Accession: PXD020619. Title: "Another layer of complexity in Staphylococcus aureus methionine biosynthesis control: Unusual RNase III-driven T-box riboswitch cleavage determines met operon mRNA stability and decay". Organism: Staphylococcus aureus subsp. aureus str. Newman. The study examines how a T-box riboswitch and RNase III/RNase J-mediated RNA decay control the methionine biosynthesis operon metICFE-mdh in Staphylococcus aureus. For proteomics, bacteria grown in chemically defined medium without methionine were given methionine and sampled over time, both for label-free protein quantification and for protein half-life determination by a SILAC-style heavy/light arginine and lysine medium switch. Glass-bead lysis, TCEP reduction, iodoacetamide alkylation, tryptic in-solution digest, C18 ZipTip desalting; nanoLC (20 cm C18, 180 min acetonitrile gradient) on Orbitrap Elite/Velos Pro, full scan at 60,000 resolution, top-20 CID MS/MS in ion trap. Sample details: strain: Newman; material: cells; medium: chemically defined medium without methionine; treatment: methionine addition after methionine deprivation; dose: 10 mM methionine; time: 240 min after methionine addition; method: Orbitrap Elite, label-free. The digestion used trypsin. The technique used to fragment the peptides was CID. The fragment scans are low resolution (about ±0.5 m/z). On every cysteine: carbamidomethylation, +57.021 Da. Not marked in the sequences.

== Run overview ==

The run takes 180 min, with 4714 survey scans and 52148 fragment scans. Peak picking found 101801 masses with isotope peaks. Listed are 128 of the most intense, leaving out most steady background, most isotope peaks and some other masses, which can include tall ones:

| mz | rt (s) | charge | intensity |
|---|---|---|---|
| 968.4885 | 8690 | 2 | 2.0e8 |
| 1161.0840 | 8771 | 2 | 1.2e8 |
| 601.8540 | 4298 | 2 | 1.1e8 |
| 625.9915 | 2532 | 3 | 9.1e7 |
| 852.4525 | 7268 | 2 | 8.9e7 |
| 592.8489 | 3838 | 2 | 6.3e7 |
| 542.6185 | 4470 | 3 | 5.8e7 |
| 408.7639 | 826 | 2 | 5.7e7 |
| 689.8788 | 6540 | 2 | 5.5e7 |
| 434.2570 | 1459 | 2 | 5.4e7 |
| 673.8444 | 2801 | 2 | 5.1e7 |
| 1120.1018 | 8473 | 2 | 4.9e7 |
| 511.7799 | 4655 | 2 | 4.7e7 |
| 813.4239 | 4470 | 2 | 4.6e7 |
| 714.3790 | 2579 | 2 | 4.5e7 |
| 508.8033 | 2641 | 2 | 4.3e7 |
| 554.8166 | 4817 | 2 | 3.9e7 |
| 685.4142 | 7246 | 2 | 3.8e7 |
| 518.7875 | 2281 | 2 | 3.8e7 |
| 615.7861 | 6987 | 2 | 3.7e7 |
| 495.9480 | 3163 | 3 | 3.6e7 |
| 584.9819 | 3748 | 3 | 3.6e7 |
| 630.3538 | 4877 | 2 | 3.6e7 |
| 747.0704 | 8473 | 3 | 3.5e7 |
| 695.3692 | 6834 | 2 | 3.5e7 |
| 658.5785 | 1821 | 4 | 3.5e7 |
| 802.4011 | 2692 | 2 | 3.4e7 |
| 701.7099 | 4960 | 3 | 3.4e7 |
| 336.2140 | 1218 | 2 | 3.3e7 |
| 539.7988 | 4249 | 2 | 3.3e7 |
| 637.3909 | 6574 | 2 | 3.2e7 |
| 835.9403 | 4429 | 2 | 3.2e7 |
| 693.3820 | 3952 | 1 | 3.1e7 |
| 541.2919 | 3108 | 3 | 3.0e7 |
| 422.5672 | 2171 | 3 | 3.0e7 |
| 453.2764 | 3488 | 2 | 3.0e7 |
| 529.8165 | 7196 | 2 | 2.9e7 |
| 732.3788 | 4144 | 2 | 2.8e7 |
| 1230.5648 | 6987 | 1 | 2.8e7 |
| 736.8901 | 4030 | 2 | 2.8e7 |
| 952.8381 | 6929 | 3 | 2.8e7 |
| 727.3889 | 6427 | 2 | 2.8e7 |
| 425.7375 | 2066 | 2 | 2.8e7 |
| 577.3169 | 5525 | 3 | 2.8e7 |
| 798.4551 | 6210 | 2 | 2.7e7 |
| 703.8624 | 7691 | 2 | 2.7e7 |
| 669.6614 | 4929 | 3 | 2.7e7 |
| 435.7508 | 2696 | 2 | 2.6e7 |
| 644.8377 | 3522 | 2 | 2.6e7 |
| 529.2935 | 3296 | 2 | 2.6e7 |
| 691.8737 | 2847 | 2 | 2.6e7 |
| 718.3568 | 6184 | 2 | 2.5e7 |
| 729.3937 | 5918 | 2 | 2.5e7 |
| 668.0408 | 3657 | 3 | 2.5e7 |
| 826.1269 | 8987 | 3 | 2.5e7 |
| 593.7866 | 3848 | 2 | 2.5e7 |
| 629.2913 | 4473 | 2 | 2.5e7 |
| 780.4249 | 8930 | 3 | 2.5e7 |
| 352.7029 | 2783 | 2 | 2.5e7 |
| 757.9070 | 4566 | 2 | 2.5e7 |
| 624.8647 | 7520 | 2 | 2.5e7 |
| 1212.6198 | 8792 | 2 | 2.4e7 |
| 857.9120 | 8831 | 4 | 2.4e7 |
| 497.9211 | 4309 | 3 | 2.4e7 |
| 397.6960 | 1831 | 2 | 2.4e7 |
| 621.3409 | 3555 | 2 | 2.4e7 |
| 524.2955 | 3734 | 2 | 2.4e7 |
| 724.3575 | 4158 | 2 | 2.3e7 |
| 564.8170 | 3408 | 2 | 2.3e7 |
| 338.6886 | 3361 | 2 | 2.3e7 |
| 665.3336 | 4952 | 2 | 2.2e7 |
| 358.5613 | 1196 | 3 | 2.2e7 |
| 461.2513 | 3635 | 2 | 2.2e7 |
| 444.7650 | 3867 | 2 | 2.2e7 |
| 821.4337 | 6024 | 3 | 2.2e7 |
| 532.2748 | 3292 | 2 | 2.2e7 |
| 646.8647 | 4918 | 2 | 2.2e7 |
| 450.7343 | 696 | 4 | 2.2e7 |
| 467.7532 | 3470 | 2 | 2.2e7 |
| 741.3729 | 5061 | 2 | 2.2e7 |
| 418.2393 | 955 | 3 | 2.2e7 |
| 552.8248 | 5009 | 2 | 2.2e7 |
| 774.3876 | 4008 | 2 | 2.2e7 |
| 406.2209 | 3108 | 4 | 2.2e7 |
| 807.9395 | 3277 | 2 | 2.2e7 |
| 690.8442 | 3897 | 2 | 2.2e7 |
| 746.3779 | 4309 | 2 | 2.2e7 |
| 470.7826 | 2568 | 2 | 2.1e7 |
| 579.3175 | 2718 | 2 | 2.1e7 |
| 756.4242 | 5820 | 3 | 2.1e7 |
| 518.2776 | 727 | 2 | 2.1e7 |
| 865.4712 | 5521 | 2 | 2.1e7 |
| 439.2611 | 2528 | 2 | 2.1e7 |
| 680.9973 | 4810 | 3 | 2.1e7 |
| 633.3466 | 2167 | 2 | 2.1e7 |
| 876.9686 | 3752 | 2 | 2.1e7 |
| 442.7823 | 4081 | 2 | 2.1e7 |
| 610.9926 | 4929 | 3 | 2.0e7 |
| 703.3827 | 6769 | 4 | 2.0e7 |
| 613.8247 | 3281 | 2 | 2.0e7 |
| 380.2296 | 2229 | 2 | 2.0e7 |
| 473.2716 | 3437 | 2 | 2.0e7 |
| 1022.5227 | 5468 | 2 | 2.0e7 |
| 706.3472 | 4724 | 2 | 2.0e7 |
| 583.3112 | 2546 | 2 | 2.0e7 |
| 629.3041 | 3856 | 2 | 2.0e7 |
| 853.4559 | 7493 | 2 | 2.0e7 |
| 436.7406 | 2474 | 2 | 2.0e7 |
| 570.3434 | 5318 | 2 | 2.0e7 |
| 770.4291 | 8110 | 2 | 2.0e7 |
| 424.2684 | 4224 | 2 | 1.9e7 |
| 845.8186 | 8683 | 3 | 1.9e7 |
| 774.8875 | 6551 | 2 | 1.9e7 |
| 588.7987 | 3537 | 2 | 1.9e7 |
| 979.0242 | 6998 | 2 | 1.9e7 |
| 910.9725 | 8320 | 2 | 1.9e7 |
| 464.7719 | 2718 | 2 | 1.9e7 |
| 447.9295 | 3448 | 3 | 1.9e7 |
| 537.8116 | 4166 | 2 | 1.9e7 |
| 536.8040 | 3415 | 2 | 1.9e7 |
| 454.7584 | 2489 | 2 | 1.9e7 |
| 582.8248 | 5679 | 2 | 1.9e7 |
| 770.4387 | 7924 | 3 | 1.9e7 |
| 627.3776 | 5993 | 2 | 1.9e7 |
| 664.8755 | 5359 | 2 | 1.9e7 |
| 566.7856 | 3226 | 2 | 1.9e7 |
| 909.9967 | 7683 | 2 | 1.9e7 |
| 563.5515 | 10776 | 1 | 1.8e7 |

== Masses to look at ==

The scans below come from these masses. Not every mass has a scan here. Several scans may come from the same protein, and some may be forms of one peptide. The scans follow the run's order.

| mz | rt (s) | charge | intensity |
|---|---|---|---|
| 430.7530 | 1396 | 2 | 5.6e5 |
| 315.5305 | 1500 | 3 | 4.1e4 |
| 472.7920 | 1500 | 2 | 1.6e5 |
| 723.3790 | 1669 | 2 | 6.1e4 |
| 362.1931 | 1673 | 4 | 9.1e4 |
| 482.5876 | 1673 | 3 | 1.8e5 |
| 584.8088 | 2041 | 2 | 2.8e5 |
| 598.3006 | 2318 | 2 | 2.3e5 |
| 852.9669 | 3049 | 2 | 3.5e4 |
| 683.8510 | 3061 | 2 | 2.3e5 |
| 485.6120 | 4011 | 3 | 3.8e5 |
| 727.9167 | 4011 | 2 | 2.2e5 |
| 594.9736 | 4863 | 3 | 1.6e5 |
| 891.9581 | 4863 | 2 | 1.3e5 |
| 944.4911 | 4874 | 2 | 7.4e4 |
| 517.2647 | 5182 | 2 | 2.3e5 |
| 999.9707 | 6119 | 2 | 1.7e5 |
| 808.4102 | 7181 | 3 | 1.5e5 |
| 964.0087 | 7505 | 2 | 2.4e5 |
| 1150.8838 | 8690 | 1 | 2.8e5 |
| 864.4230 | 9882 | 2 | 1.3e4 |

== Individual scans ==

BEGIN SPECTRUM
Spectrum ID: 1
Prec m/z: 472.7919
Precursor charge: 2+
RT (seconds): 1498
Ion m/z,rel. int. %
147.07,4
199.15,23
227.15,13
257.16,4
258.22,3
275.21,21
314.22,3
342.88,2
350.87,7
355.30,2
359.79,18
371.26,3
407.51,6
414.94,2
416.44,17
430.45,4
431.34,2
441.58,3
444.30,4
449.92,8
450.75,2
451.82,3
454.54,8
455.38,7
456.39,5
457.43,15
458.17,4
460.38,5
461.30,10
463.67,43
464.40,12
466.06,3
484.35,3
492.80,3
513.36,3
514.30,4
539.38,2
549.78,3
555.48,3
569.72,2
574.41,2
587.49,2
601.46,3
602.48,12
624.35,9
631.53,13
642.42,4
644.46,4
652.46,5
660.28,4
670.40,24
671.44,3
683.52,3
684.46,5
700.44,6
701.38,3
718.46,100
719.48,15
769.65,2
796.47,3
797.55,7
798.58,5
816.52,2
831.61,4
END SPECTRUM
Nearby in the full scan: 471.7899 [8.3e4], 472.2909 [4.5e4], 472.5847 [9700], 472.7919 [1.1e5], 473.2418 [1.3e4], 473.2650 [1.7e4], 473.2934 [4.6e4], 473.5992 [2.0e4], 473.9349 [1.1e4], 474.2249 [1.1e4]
Candidate: LLSGLADKK
Certainty: almost certain
Peak assignments: y1 = 147.07 | y2 = 275.21 | y4 = 461.30 | y5 = 574.41 | y6 = 631.53 | y7 = 718.46 | y7^2+ = 359.79 | y8 = 831.61 | y8^2+ = 416.44 | b2 = 227.15 | b3 = 314.22 | b4 = 371.26 | b5 = 484.35 | b6 = 555.48 | b7 = 670.40 | y4-NH3 = 444.30 | y7-H2O = 700.44 | b7-H2O = 652.46 | a2 = 199.15 | a7 = 642.42 | prec-H2O^2+ = 463.67 | b7 iso1 = 671.44 | y7 iso1 = 719.48

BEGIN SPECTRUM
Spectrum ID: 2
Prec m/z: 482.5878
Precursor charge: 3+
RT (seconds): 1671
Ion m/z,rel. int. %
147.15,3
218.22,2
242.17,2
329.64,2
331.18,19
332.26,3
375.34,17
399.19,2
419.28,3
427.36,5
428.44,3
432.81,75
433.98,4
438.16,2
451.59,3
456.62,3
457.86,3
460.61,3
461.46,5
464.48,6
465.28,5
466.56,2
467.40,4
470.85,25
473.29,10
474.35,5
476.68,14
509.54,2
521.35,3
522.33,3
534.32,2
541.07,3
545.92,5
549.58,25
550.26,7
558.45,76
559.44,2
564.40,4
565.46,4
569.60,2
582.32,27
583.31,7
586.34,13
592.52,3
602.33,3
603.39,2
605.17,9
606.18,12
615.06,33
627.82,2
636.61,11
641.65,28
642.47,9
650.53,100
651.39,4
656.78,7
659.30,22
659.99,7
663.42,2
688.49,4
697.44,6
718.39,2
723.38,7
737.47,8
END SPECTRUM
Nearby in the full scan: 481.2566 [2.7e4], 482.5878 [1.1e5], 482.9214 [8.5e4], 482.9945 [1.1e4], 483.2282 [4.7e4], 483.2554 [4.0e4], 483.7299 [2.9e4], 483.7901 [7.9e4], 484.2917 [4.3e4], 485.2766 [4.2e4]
Candidate: QARPEDRFDIAK
Certainty: almost certain
Peak assignments: y1 = 147.15 | y2 = 218.22 | y3 = 331.18 | y6^2+ = 375.34 | y7^2+ = 432.81 | y11^2+ = 659.30 | b5 = 582.32 | b6 = 697.44 | b9^2+ = 558.45 | b10^2+ = 615.06 | b11^2+ = 650.53 | b9-H2O^2+ = 549.58 | prec-H2O^3+ = 476.68 | b5 iso1 = 583.31

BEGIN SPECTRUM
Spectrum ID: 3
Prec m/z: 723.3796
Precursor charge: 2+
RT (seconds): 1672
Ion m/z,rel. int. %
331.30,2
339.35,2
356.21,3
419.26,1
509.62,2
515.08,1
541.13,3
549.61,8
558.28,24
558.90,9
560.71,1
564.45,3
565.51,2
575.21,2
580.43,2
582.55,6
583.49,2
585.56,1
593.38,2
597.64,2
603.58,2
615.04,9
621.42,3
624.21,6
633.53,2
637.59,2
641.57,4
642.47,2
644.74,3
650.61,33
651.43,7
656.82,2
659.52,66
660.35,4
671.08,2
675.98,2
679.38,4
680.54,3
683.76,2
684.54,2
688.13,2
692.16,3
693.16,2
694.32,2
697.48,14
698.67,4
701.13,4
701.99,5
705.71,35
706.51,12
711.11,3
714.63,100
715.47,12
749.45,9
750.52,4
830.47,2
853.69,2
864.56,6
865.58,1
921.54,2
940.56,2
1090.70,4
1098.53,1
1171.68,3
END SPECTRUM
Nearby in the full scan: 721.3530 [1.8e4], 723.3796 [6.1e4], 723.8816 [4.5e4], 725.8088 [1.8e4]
The same neutral mass as scan 2, in a different charge state and at about the same time. Shared peaks include that scan's b5, b6, b9^2+ and y11^2+.
Candidate: QARPEDRFDIAK
Certainty: almost certain
Peak assignments: y6 = 749.45 | y7 = 864.56 | y9 = 1090.70 | y11^2+ = 659.52 | b3 = 356.21 | b5 = 582.55 | b6 = 697.48 | b7 = 853.69 | b9^2+ = 558.28 | b5-H2O = 564.45 | b6-H2O = 679.38 | b9-H2O^2+ = 549.61 | b10^2+ or y10-H2O^2+ = 615.04 | b11^2+ or y11-H2O^2+ = 650.61 | prec-H2O^2+ = 714.63 | b5 iso1 = 583.49 | b6 iso1 = 698.67 | y6 iso1 = 750.52 | y7 iso1 = 865.58

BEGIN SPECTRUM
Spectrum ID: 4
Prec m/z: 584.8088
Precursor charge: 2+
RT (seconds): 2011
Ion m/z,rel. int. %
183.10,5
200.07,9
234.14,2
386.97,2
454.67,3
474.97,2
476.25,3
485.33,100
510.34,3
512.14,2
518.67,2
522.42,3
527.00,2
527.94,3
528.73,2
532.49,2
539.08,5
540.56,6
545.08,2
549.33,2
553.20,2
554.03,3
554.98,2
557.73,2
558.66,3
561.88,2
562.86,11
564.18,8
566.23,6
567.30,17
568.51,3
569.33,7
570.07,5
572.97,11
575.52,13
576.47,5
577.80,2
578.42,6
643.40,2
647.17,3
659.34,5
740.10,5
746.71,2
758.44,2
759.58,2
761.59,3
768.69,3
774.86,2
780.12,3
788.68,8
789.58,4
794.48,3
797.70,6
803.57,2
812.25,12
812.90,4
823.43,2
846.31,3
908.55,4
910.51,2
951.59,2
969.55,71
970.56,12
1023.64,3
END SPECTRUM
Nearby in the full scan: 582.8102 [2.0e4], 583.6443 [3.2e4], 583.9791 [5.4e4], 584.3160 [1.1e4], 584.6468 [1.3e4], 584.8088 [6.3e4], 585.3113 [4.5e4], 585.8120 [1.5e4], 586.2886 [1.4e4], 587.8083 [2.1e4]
Candidate: AQPNVHFIDK
Certainty: almost certain
Peak assignments: y4 = 522.42 | y5 = 659.34 | y6 = 758.44 | y8 = 969.55 | y8^2+ = 485.33 | y9^2+ = 549.33 | b2 = 200.07 | b5 = 510.34 | b7 = 794.48 | b2-NH3 = 183.10 | prec-H2O^2+ = 575.52 | y8 iso1 = 970.56

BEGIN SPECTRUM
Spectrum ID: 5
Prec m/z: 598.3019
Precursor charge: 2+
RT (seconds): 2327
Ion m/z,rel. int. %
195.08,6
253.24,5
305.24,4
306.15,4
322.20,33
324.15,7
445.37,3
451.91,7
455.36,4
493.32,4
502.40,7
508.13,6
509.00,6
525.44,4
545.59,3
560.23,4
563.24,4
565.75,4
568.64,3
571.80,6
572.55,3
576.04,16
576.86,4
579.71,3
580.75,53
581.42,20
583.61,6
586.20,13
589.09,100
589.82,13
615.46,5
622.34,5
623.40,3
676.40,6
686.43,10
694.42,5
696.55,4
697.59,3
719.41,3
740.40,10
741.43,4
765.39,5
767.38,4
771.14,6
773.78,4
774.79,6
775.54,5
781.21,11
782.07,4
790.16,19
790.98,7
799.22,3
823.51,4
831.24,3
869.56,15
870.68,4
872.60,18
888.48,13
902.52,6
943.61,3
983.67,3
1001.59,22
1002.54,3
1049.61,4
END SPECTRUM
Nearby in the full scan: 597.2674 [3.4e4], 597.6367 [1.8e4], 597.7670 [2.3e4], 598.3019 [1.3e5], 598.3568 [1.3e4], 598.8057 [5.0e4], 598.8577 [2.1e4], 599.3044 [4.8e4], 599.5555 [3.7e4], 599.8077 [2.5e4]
Candidate: GHEWALAHFK
Certainty: almost certain
Peak assignments: y4 = 502.40 | y5 = 615.46 | y6 = 686.43 | y7 = 872.60 | y8 = 1001.59 | b2 = 195.08 | b3 = 324.15 | b5 = 581.42 | b6 = 694.42 | b7 = 765.39 | b8 = 902.52 | b9 = 1049.61 | b3-H2O = 306.15 | b5-H2O = 563.24 | b6-H2O = 676.40 | prec-H2O^2+ = 589.09 | y8 iso1 = 1002.54

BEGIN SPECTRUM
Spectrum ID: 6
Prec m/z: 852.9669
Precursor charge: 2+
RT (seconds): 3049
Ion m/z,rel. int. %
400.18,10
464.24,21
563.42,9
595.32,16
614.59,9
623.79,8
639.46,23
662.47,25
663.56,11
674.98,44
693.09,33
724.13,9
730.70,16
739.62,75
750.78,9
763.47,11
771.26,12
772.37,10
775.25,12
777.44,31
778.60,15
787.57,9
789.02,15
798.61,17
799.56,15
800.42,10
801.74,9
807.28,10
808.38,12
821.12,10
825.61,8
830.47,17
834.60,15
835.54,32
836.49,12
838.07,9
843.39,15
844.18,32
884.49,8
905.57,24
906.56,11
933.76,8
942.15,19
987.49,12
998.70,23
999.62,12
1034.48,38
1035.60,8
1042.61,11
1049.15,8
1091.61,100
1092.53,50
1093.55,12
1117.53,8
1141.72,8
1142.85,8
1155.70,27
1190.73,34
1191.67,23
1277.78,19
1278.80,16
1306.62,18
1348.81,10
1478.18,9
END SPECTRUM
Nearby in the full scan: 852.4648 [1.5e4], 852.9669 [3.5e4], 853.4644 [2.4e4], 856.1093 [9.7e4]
Candidate: LIEASVGEKDVVTTSR via the M+1 peak
Certainty: almost certain
Peak assignments: y4 = 464.24 | y5 = 563.42 | y6 = 662.47 | y7 = 777.44 | y8 = 905.57 | y9 = 1034.48 | y10 = 1091.61 | y11 = 1190.73 | y12 = 1277.78 | y12^2+ = 639.46 | y13 = 1348.81 | y13^2+ = 674.98 | y14^2+ = 739.62 | b10 = 1042.61 | b11 = 1141.72 | b6-H2O = 595.32 | prec-H2O^2+ = 843.39 | y6 iso1 = 663.56 | y7 iso1 = 778.60 | y8 iso1 = 906.56 | y9 iso1 = 1035.60 | y10 iso1 = 1092.53 | y11 iso1 = 1191.67 | y12 iso1 = 1278.80

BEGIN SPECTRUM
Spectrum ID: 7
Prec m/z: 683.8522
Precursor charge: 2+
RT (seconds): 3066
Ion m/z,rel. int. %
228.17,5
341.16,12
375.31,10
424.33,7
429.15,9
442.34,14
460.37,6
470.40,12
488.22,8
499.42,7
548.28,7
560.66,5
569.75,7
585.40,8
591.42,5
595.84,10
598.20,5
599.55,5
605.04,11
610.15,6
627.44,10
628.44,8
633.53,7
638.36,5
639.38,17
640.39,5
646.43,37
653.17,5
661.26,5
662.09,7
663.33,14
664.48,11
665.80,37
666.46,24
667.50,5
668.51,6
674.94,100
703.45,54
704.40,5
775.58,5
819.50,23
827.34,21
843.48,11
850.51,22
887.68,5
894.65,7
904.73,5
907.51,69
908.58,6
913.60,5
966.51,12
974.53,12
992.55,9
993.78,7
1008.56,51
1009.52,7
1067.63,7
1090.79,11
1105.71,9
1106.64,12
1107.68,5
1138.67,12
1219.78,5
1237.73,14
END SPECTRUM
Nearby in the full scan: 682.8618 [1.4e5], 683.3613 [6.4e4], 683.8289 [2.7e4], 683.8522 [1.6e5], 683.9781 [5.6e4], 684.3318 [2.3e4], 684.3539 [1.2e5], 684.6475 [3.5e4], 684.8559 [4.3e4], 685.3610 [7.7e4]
Candidate: TGSLTGFGGTINNK
Certainty: almost certain
Peak assignments: y3 = 375.31 | y4 = 488.22 | y6 = 646.43 | y7 = 703.45 | y8 = 850.51 | y9 = 907.51 | y10 = 1008.56 | y12^2+ = 605.04 | y13^2+ = 633.53 | b5 = 460.37 | b11 = 992.55 | b12 = 1106.64 | y4-H2O = 470.40 | y12-H2O^2+ = 595.84 | b3-H2O = 228.17 | b4-H2O = 341.16 | b5-H2O = 442.34 | b6-H2O = 499.42 | b11-H2O = 974.53 | prec-H2O^2+ = 674.94 | y9 iso1 = 908.58 | y10 iso1 = 1009.52 | b12 iso1 = 1107.68

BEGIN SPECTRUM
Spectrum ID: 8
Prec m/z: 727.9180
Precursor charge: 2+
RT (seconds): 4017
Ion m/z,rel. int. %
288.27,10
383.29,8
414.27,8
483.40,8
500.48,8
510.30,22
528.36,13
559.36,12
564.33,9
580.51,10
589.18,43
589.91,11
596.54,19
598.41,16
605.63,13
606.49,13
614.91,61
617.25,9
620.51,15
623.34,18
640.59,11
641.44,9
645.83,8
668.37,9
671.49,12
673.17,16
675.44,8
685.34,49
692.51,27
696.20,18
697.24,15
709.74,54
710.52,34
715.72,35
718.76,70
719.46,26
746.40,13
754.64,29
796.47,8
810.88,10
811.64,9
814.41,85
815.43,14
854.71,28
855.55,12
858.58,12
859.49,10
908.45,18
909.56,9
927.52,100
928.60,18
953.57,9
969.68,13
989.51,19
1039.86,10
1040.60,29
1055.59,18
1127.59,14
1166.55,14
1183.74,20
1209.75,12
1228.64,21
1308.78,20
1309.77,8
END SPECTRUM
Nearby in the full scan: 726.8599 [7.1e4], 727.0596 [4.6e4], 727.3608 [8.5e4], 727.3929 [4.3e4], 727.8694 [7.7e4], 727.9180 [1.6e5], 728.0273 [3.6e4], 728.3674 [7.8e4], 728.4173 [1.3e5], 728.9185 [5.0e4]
Candidate: LLTSLLESNTHVK
Certainty: almost certain
Peak assignments: y3 = 383.29 | y5 = 598.41 | y6 = 685.34 | y7 = 814.41 | y8 = 927.52 | y9 = 1040.60 | y10 = 1127.59 | y10^2+ = 564.33 | y11 = 1228.64 | y11^2+ = 614.91 | y12^2+ = 671.49 | b5 = 528.36 | b11 = 1209.75 | b12 = 1308.78 | y6-NH3 = 668.37 | y7-H2O = 796.47 | b5-H2O = 510.30 | b6-H2O = 623.34 | b9-H2O = 953.57 | b10-NH3 = 1055.59 | a5 = 500.48 | prec-H2O^2+ = 718.76 | y7 iso1 = 815.43 | y8 iso1 = 928.60 | b12 iso1 = 1309.77

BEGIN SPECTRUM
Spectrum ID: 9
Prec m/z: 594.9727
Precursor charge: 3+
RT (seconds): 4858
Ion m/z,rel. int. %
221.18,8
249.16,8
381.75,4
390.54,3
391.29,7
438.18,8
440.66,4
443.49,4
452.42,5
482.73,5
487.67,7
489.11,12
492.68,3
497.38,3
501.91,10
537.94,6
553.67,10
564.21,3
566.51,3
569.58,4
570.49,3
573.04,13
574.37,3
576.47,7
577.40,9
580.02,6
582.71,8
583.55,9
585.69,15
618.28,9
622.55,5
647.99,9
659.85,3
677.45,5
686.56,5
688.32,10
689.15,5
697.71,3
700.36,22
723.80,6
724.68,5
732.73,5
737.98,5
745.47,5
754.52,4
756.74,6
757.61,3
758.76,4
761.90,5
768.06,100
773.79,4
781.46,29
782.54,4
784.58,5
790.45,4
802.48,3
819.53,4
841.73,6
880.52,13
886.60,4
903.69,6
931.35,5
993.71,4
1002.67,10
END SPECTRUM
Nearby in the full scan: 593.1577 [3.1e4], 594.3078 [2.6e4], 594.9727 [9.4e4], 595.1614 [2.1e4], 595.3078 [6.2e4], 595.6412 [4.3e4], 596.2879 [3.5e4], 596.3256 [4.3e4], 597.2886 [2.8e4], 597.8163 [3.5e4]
Candidate: TFYQHILVYEVENK
Certainty: almost certain
Peak assignments: y5 = 618.28 | y6 = 781.46 | y7 = 880.52 | y8 = 993.71 | y8^2+ = 497.38 | y9^2+ = 553.67 | y10^2+ = 622.55 | y11^2+ = 686.56 | y12^2+ = 768.06 | y13^2+ = 841.73 | b2 = 249.16 | b6 = 790.45 | b8 = 1002.67 | b8^2+ = 501.91 | b9^2+ = 583.55 | b10^2+ = 647.99 | b12^2+ = 761.90 | b11-H2O^2+ = 688.32 | a2 = 221.18 | y4 or y8-NH3^2+ = 489.11 | y6 iso1 = 782.54

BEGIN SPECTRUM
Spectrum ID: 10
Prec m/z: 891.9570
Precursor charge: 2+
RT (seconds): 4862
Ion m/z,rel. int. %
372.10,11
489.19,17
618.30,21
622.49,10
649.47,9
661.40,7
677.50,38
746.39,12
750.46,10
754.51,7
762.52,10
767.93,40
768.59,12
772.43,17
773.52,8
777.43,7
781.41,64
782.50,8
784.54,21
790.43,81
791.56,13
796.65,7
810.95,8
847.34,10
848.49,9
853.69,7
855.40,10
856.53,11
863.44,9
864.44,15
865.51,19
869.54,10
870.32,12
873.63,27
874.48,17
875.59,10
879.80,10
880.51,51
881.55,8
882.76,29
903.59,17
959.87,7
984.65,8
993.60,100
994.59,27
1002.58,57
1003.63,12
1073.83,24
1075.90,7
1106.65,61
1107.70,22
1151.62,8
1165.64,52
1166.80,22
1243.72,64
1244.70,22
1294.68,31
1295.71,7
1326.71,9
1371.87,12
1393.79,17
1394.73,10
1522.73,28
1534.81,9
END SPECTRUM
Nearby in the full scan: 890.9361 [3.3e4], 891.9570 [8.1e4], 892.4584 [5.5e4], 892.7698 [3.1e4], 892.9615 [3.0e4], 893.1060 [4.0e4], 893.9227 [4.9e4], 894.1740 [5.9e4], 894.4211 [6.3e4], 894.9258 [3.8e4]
Same neutral mass as scan 9, in a different charge state and at about the same time. Recurring here: that scan's b6, b8, y5, y6, y7, y8, y10^2+ and y12^2+.
Candidate: TFYQHILVYEVENK
Certainty: almost certain
Peak assignments: y4 = 489.19 | y5 = 618.30 | y6 = 781.41 | y7 = 880.51 | y8 = 993.60 | y9 = 1106.65 | y10 = 1243.72 | y10^2+ = 622.49 | y11 = 1371.87 | y12 = 1534.81 | y12^2+ = 767.93 | b6 = 790.43 | b7 = 903.59 | b8 = 1002.58 | b9 = 1165.64 | b10 = 1294.68 | b11 = 1393.79 | b12 = 1522.73 | y7-NH3 = 863.44 | b6-H2O = 772.43 | b8-H2O = 984.65 | a6 = 762.52 | b5 or y11-H2O^2+ = 677.50 | b6-H2O iso1 = 773.52 | y6 iso1 = 782.50 | b6 iso1 = 791.56 | y7 iso1 = 881.55 | y8 iso1 = 994.59 | b8 iso1 = 1003.63 | y9 iso1 = 1107.70 | b9 iso1 = 1166.80 | y10 iso1 = 1244.70 | b10 iso1 = 1295.71 | b11 iso1 = 1394.73

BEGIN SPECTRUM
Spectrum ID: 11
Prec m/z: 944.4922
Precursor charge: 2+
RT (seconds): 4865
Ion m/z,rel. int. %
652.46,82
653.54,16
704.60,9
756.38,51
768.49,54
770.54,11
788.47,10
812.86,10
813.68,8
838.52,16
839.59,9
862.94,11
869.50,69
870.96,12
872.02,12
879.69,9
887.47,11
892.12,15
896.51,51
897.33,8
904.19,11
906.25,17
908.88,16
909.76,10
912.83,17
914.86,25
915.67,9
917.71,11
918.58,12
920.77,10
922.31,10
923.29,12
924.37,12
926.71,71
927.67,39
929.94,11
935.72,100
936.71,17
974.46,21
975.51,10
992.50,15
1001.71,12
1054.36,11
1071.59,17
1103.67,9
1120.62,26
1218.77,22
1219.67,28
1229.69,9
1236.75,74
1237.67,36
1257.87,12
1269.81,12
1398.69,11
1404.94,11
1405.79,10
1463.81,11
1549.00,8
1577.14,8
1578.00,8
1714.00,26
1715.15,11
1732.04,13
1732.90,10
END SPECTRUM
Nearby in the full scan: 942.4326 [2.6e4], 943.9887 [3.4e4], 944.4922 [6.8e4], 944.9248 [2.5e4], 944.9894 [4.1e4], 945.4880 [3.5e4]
Candidate: RPLVCFFSNDLNIHR
Certainty: more likely than not
Peak assignments: y5 = 652.46 | y14 = 1732.04 | b7 = 920.77 | b10 = 1236.75 | b12 = 1463.81 | b14 = 1714.00 | b6-NH3 = 756.38 | b9-H2O = 1103.67 | b10-H2O = 1218.77 | b10-NH3 = 1219.67 | prec-H2O^2+ = 935.72 | y5 iso1 = 653.54 | b10 iso1 = 1237.67 | b14 iso1 = 1715.15 | y14 iso1 = 1732.90

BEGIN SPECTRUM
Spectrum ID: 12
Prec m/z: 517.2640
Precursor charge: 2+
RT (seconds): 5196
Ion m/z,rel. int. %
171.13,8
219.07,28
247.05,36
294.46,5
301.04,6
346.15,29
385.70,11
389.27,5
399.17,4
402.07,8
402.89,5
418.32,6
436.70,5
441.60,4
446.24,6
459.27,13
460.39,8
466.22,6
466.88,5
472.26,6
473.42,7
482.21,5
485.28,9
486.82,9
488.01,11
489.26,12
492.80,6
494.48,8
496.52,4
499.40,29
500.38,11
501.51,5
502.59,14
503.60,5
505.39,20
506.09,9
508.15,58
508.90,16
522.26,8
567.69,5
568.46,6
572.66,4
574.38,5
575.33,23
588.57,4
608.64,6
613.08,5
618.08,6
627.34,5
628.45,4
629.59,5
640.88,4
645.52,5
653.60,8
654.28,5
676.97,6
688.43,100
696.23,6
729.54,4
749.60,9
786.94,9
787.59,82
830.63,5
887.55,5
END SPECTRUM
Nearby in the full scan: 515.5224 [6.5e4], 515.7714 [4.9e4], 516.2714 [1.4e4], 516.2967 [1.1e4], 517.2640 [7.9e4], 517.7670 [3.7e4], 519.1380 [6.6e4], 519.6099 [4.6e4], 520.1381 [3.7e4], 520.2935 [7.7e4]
Candidate: DMVLDAIEK
Certainty: almost certain
Peak assignments: y3 = 389.27 | y5 = 575.33 | y6 = 688.43 | y7 = 787.59 | b2 = 247.05 | b3 = 346.15 | b4 = 459.27 | b5 = 574.38 | b8 = 887.55 | b6-H2O = 627.34 | a2 = 219.07 | prec-H2O^2+ = 508.15

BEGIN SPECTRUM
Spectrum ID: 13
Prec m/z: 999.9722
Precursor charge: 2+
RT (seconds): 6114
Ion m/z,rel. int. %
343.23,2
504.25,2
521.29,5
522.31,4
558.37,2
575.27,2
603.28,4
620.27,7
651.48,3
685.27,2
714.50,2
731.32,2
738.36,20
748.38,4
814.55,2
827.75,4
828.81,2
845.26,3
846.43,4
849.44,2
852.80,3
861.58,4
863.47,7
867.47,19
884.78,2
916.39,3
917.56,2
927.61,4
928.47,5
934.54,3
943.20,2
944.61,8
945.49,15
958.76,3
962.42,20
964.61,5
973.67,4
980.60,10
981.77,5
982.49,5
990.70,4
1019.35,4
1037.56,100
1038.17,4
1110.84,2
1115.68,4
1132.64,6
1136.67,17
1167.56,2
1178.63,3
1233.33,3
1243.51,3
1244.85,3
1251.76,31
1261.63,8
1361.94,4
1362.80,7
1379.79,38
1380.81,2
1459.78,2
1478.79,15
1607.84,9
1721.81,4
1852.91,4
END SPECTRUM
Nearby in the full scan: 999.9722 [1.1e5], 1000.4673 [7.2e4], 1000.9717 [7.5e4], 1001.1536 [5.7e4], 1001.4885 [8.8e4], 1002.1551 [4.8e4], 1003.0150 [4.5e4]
Candidate: NYNEVQDVGLESEDFLK
Certainty: almost certain
Peak assignments: y5 = 651.48 | y6 = 738.36 | y7 = 867.47 | y8 = 980.60 | y9 = 1037.56 | y10 = 1136.67 | y11 = 1251.76 | y12 = 1379.79 | y13 = 1478.79 | y14 = 1607.84 | y15^2+ = 861.58 | y16^2+ = 943.20 | b4 = 521.29 | b5 = 620.27 | b6 = 748.38 | b7 = 863.47 | b8 = 962.42 | b10 = 1132.64 | b11 = 1261.63 | b16 = 1852.91 | y7-H2O = 849.44 | y12-NH3 = 1362.80 | b5-NH3 = 603.28 | b6-NH3 = 731.32 | b7-H2O = 845.26 | b7-NH3 = 846.43 | b8-H2O = 944.61 | b8-NH3 = 945.49 | b10-NH3 = 1115.68 | b11-H2O = 1243.51 | b13-H2O = 1459.78 | y8 iso1 = 981.77 | y12 iso1 = 1380.81

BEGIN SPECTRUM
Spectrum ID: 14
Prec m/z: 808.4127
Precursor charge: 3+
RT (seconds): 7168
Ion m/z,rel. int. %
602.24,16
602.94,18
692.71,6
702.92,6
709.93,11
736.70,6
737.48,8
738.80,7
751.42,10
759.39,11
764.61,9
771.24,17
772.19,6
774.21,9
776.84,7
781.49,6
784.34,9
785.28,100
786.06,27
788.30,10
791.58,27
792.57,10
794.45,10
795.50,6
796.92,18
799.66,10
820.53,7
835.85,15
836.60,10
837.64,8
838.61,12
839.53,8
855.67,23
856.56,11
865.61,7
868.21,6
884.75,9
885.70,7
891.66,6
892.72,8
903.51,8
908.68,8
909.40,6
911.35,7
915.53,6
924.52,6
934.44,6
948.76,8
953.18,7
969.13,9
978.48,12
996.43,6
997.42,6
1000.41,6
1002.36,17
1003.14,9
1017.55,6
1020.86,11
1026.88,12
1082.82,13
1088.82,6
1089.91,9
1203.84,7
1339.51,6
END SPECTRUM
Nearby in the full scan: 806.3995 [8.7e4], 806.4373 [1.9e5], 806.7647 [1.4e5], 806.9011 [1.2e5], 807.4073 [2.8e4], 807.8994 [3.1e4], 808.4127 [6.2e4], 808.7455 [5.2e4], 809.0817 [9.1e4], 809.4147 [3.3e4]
Candidate: NQLGDLLTPPGNPQNFDLNEVK
Certainty: highly likely
Peak assignments: y8 = 978.48 | y14^2+ = 785.28 | y15^2+ = 835.85 | y17^2+ = 948.76 | b20^2+ = 1089.91 | b7-NH3 = 737.48 | b9-H2O = 934.44

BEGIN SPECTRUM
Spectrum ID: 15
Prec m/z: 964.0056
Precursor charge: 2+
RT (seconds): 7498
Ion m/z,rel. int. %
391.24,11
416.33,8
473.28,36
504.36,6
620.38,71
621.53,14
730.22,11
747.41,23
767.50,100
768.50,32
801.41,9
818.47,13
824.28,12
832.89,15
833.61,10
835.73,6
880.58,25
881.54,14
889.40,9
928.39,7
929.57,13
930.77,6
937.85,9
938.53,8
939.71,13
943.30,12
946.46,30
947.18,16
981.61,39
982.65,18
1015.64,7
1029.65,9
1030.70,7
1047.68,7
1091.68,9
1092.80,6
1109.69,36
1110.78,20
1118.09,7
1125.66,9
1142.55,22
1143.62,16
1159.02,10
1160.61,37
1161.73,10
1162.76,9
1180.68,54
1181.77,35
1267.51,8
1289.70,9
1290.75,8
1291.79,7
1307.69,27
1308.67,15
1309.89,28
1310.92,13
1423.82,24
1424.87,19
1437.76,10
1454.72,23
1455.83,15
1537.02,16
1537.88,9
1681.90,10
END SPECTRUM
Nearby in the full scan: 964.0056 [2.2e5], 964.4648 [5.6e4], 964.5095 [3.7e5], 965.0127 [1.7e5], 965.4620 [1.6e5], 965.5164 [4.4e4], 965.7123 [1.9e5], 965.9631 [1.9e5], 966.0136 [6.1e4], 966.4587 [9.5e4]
Candidate: VYQLNEAQTLFFGGLAR
Certainty: almost certain
Peak assignments: y4 = 416.33 | y5 = 473.28 | y6 = 620.38 | y7 = 767.50 | y8 = 880.58 | y9 = 981.61 | y10 = 1109.69 | y11 = 1180.68 | y13 = 1423.82 | y15^2+ = 832.89 | b3 = 391.24 | b4 = 504.36 | b6 = 747.41 | b7 = 818.47 | b8 = 946.46 | b9 = 1047.68 | b10 = 1160.61 | b11 = 1307.69 | b12 = 1454.72 | b15 = 1681.90 | y10-H2O = 1091.68 | b7-NH3 = 801.41 | b8-H2O = 928.39 | b8-NH3 = 929.57 | b10-H2O = 1142.55 | b11-H2O = 1289.70 | b12-NH3 = 1437.76 | y6 iso1 = 621.53 | y7 iso1 = 768.50 | y8 iso1 = 881.54 | y9 iso1 = 982.65 | y10-H2O iso1 = 1092.80 | y10 iso1 = 1110.78 | b10 iso1 = 1161.73 | y11 iso1 = 1181.77 | b11-H2O iso1 = 1290.75 | b11 iso1 = 1308.67 | y13 iso1 = 1424.87 | b12 iso1 = 1455.83

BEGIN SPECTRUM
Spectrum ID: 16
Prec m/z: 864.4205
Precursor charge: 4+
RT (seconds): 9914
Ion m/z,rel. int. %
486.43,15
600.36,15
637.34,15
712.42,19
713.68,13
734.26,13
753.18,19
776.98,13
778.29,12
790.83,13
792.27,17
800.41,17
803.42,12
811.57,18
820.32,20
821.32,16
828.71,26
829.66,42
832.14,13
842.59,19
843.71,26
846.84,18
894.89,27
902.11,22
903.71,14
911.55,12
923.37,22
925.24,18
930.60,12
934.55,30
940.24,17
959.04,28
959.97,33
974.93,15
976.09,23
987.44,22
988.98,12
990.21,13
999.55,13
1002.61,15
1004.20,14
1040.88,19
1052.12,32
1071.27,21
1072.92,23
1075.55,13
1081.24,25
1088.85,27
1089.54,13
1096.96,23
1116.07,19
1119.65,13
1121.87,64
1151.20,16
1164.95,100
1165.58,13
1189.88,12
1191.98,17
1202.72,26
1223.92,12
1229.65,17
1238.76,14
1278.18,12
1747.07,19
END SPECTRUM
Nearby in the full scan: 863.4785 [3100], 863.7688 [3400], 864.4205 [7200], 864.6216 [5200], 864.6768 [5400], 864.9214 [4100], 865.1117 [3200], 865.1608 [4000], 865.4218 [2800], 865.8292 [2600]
Candidate: no reliable match

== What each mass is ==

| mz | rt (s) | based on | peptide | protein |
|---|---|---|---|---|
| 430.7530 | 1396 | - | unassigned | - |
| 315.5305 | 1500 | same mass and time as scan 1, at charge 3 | LLSGLADKK | Uncharacterized protein (A0A0H3K8U2) |
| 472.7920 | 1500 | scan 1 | LLSGLADKK | Uncharacterized protein (A0A0H3K8U2) |
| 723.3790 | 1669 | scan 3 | QARPEDRFDIAK | Uncharacterized protein (A0A0H3KC04) |
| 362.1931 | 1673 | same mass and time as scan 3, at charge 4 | QARPEDRFDIAK | Uncharacterized protein (A0A0H3KC04) |
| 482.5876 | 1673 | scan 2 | QARPEDRFDIAK | Uncharacterized protein (A0A0H3KC04) |
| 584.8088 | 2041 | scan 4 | AQPNVHFIDK | Isochorismatase family protein (A0A0H3K9A7) |
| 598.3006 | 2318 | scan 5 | GHEWALAHFK | Isochorismatase family protein (A0A0H3K9A7) |
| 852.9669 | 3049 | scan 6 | LIEASVGEKDVVTTSR via the M+1 peak | Uncharacterized protein (A0A0H3K8U2) |
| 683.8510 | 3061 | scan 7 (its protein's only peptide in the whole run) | TGSLTGFGGTINNK | Methylated-DNA--protein-cysteine methyltransferase (A0A0H3KF63) (rests on one peptide) |
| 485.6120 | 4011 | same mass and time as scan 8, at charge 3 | LLTSLLESNTHVK | Uncharacterized protein (A0A0H3KC04) |
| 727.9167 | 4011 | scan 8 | LLTSLLESNTHVK | Uncharacterized protein (A0A0H3KC04) |
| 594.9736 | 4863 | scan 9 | TFYQHILVYEVENK | Uncharacterized protein (A0A0H3KC04) |
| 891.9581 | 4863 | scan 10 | TFYQHILVYEVENK | Uncharacterized protein (A0A0H3KC04) |
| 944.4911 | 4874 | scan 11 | RPLVCFFSNDLNIHR (uncertain) | Uncharacterized protein (A0A0H3K8U2), if the peptide is right |
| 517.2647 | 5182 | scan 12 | DMVLDAIEK | Uncharacterized protein (A0A0H3KC04) |
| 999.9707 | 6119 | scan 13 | NYNEVQDVGLESEDFLK | Uncharacterized protein (A0A0H3K8U2) |
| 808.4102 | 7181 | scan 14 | NQLGDLLTPPGNPQNFDLNEVK | Uncharacterized protein (A0A0H3K8U2) |
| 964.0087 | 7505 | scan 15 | VYQLNEAQTLFFGGLAR | Uncharacterized protein (A0A0H3K8U2) |
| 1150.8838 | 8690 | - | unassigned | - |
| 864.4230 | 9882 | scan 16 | unassigned | - |

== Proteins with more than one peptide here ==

- Scans 1, 6, 13, 14 and 15: 5 peptides of Uncharacterized protein (NWMN_1499, A0A0H3K8U2). These scans cover residues 45-70, 180-195, 248-264 and 299-320 of its 366 residues. Scan 11 may belong here too.
- Scans 2, 3, 8, 9, 10 and 12: 4 peptides of Uncharacterized protein (NWMN_0910, A0A0H3KC04). These scans cover residues 4-15, 35-43, 52-65 and 131-143 of its 183 residues.
- Scans 4 and 5: 2 peptides of Isochorismatase family protein (NWMN_1856, A0A0H3K9A7). These scans cover residues 95-104 and 166-175 of its 186 residues.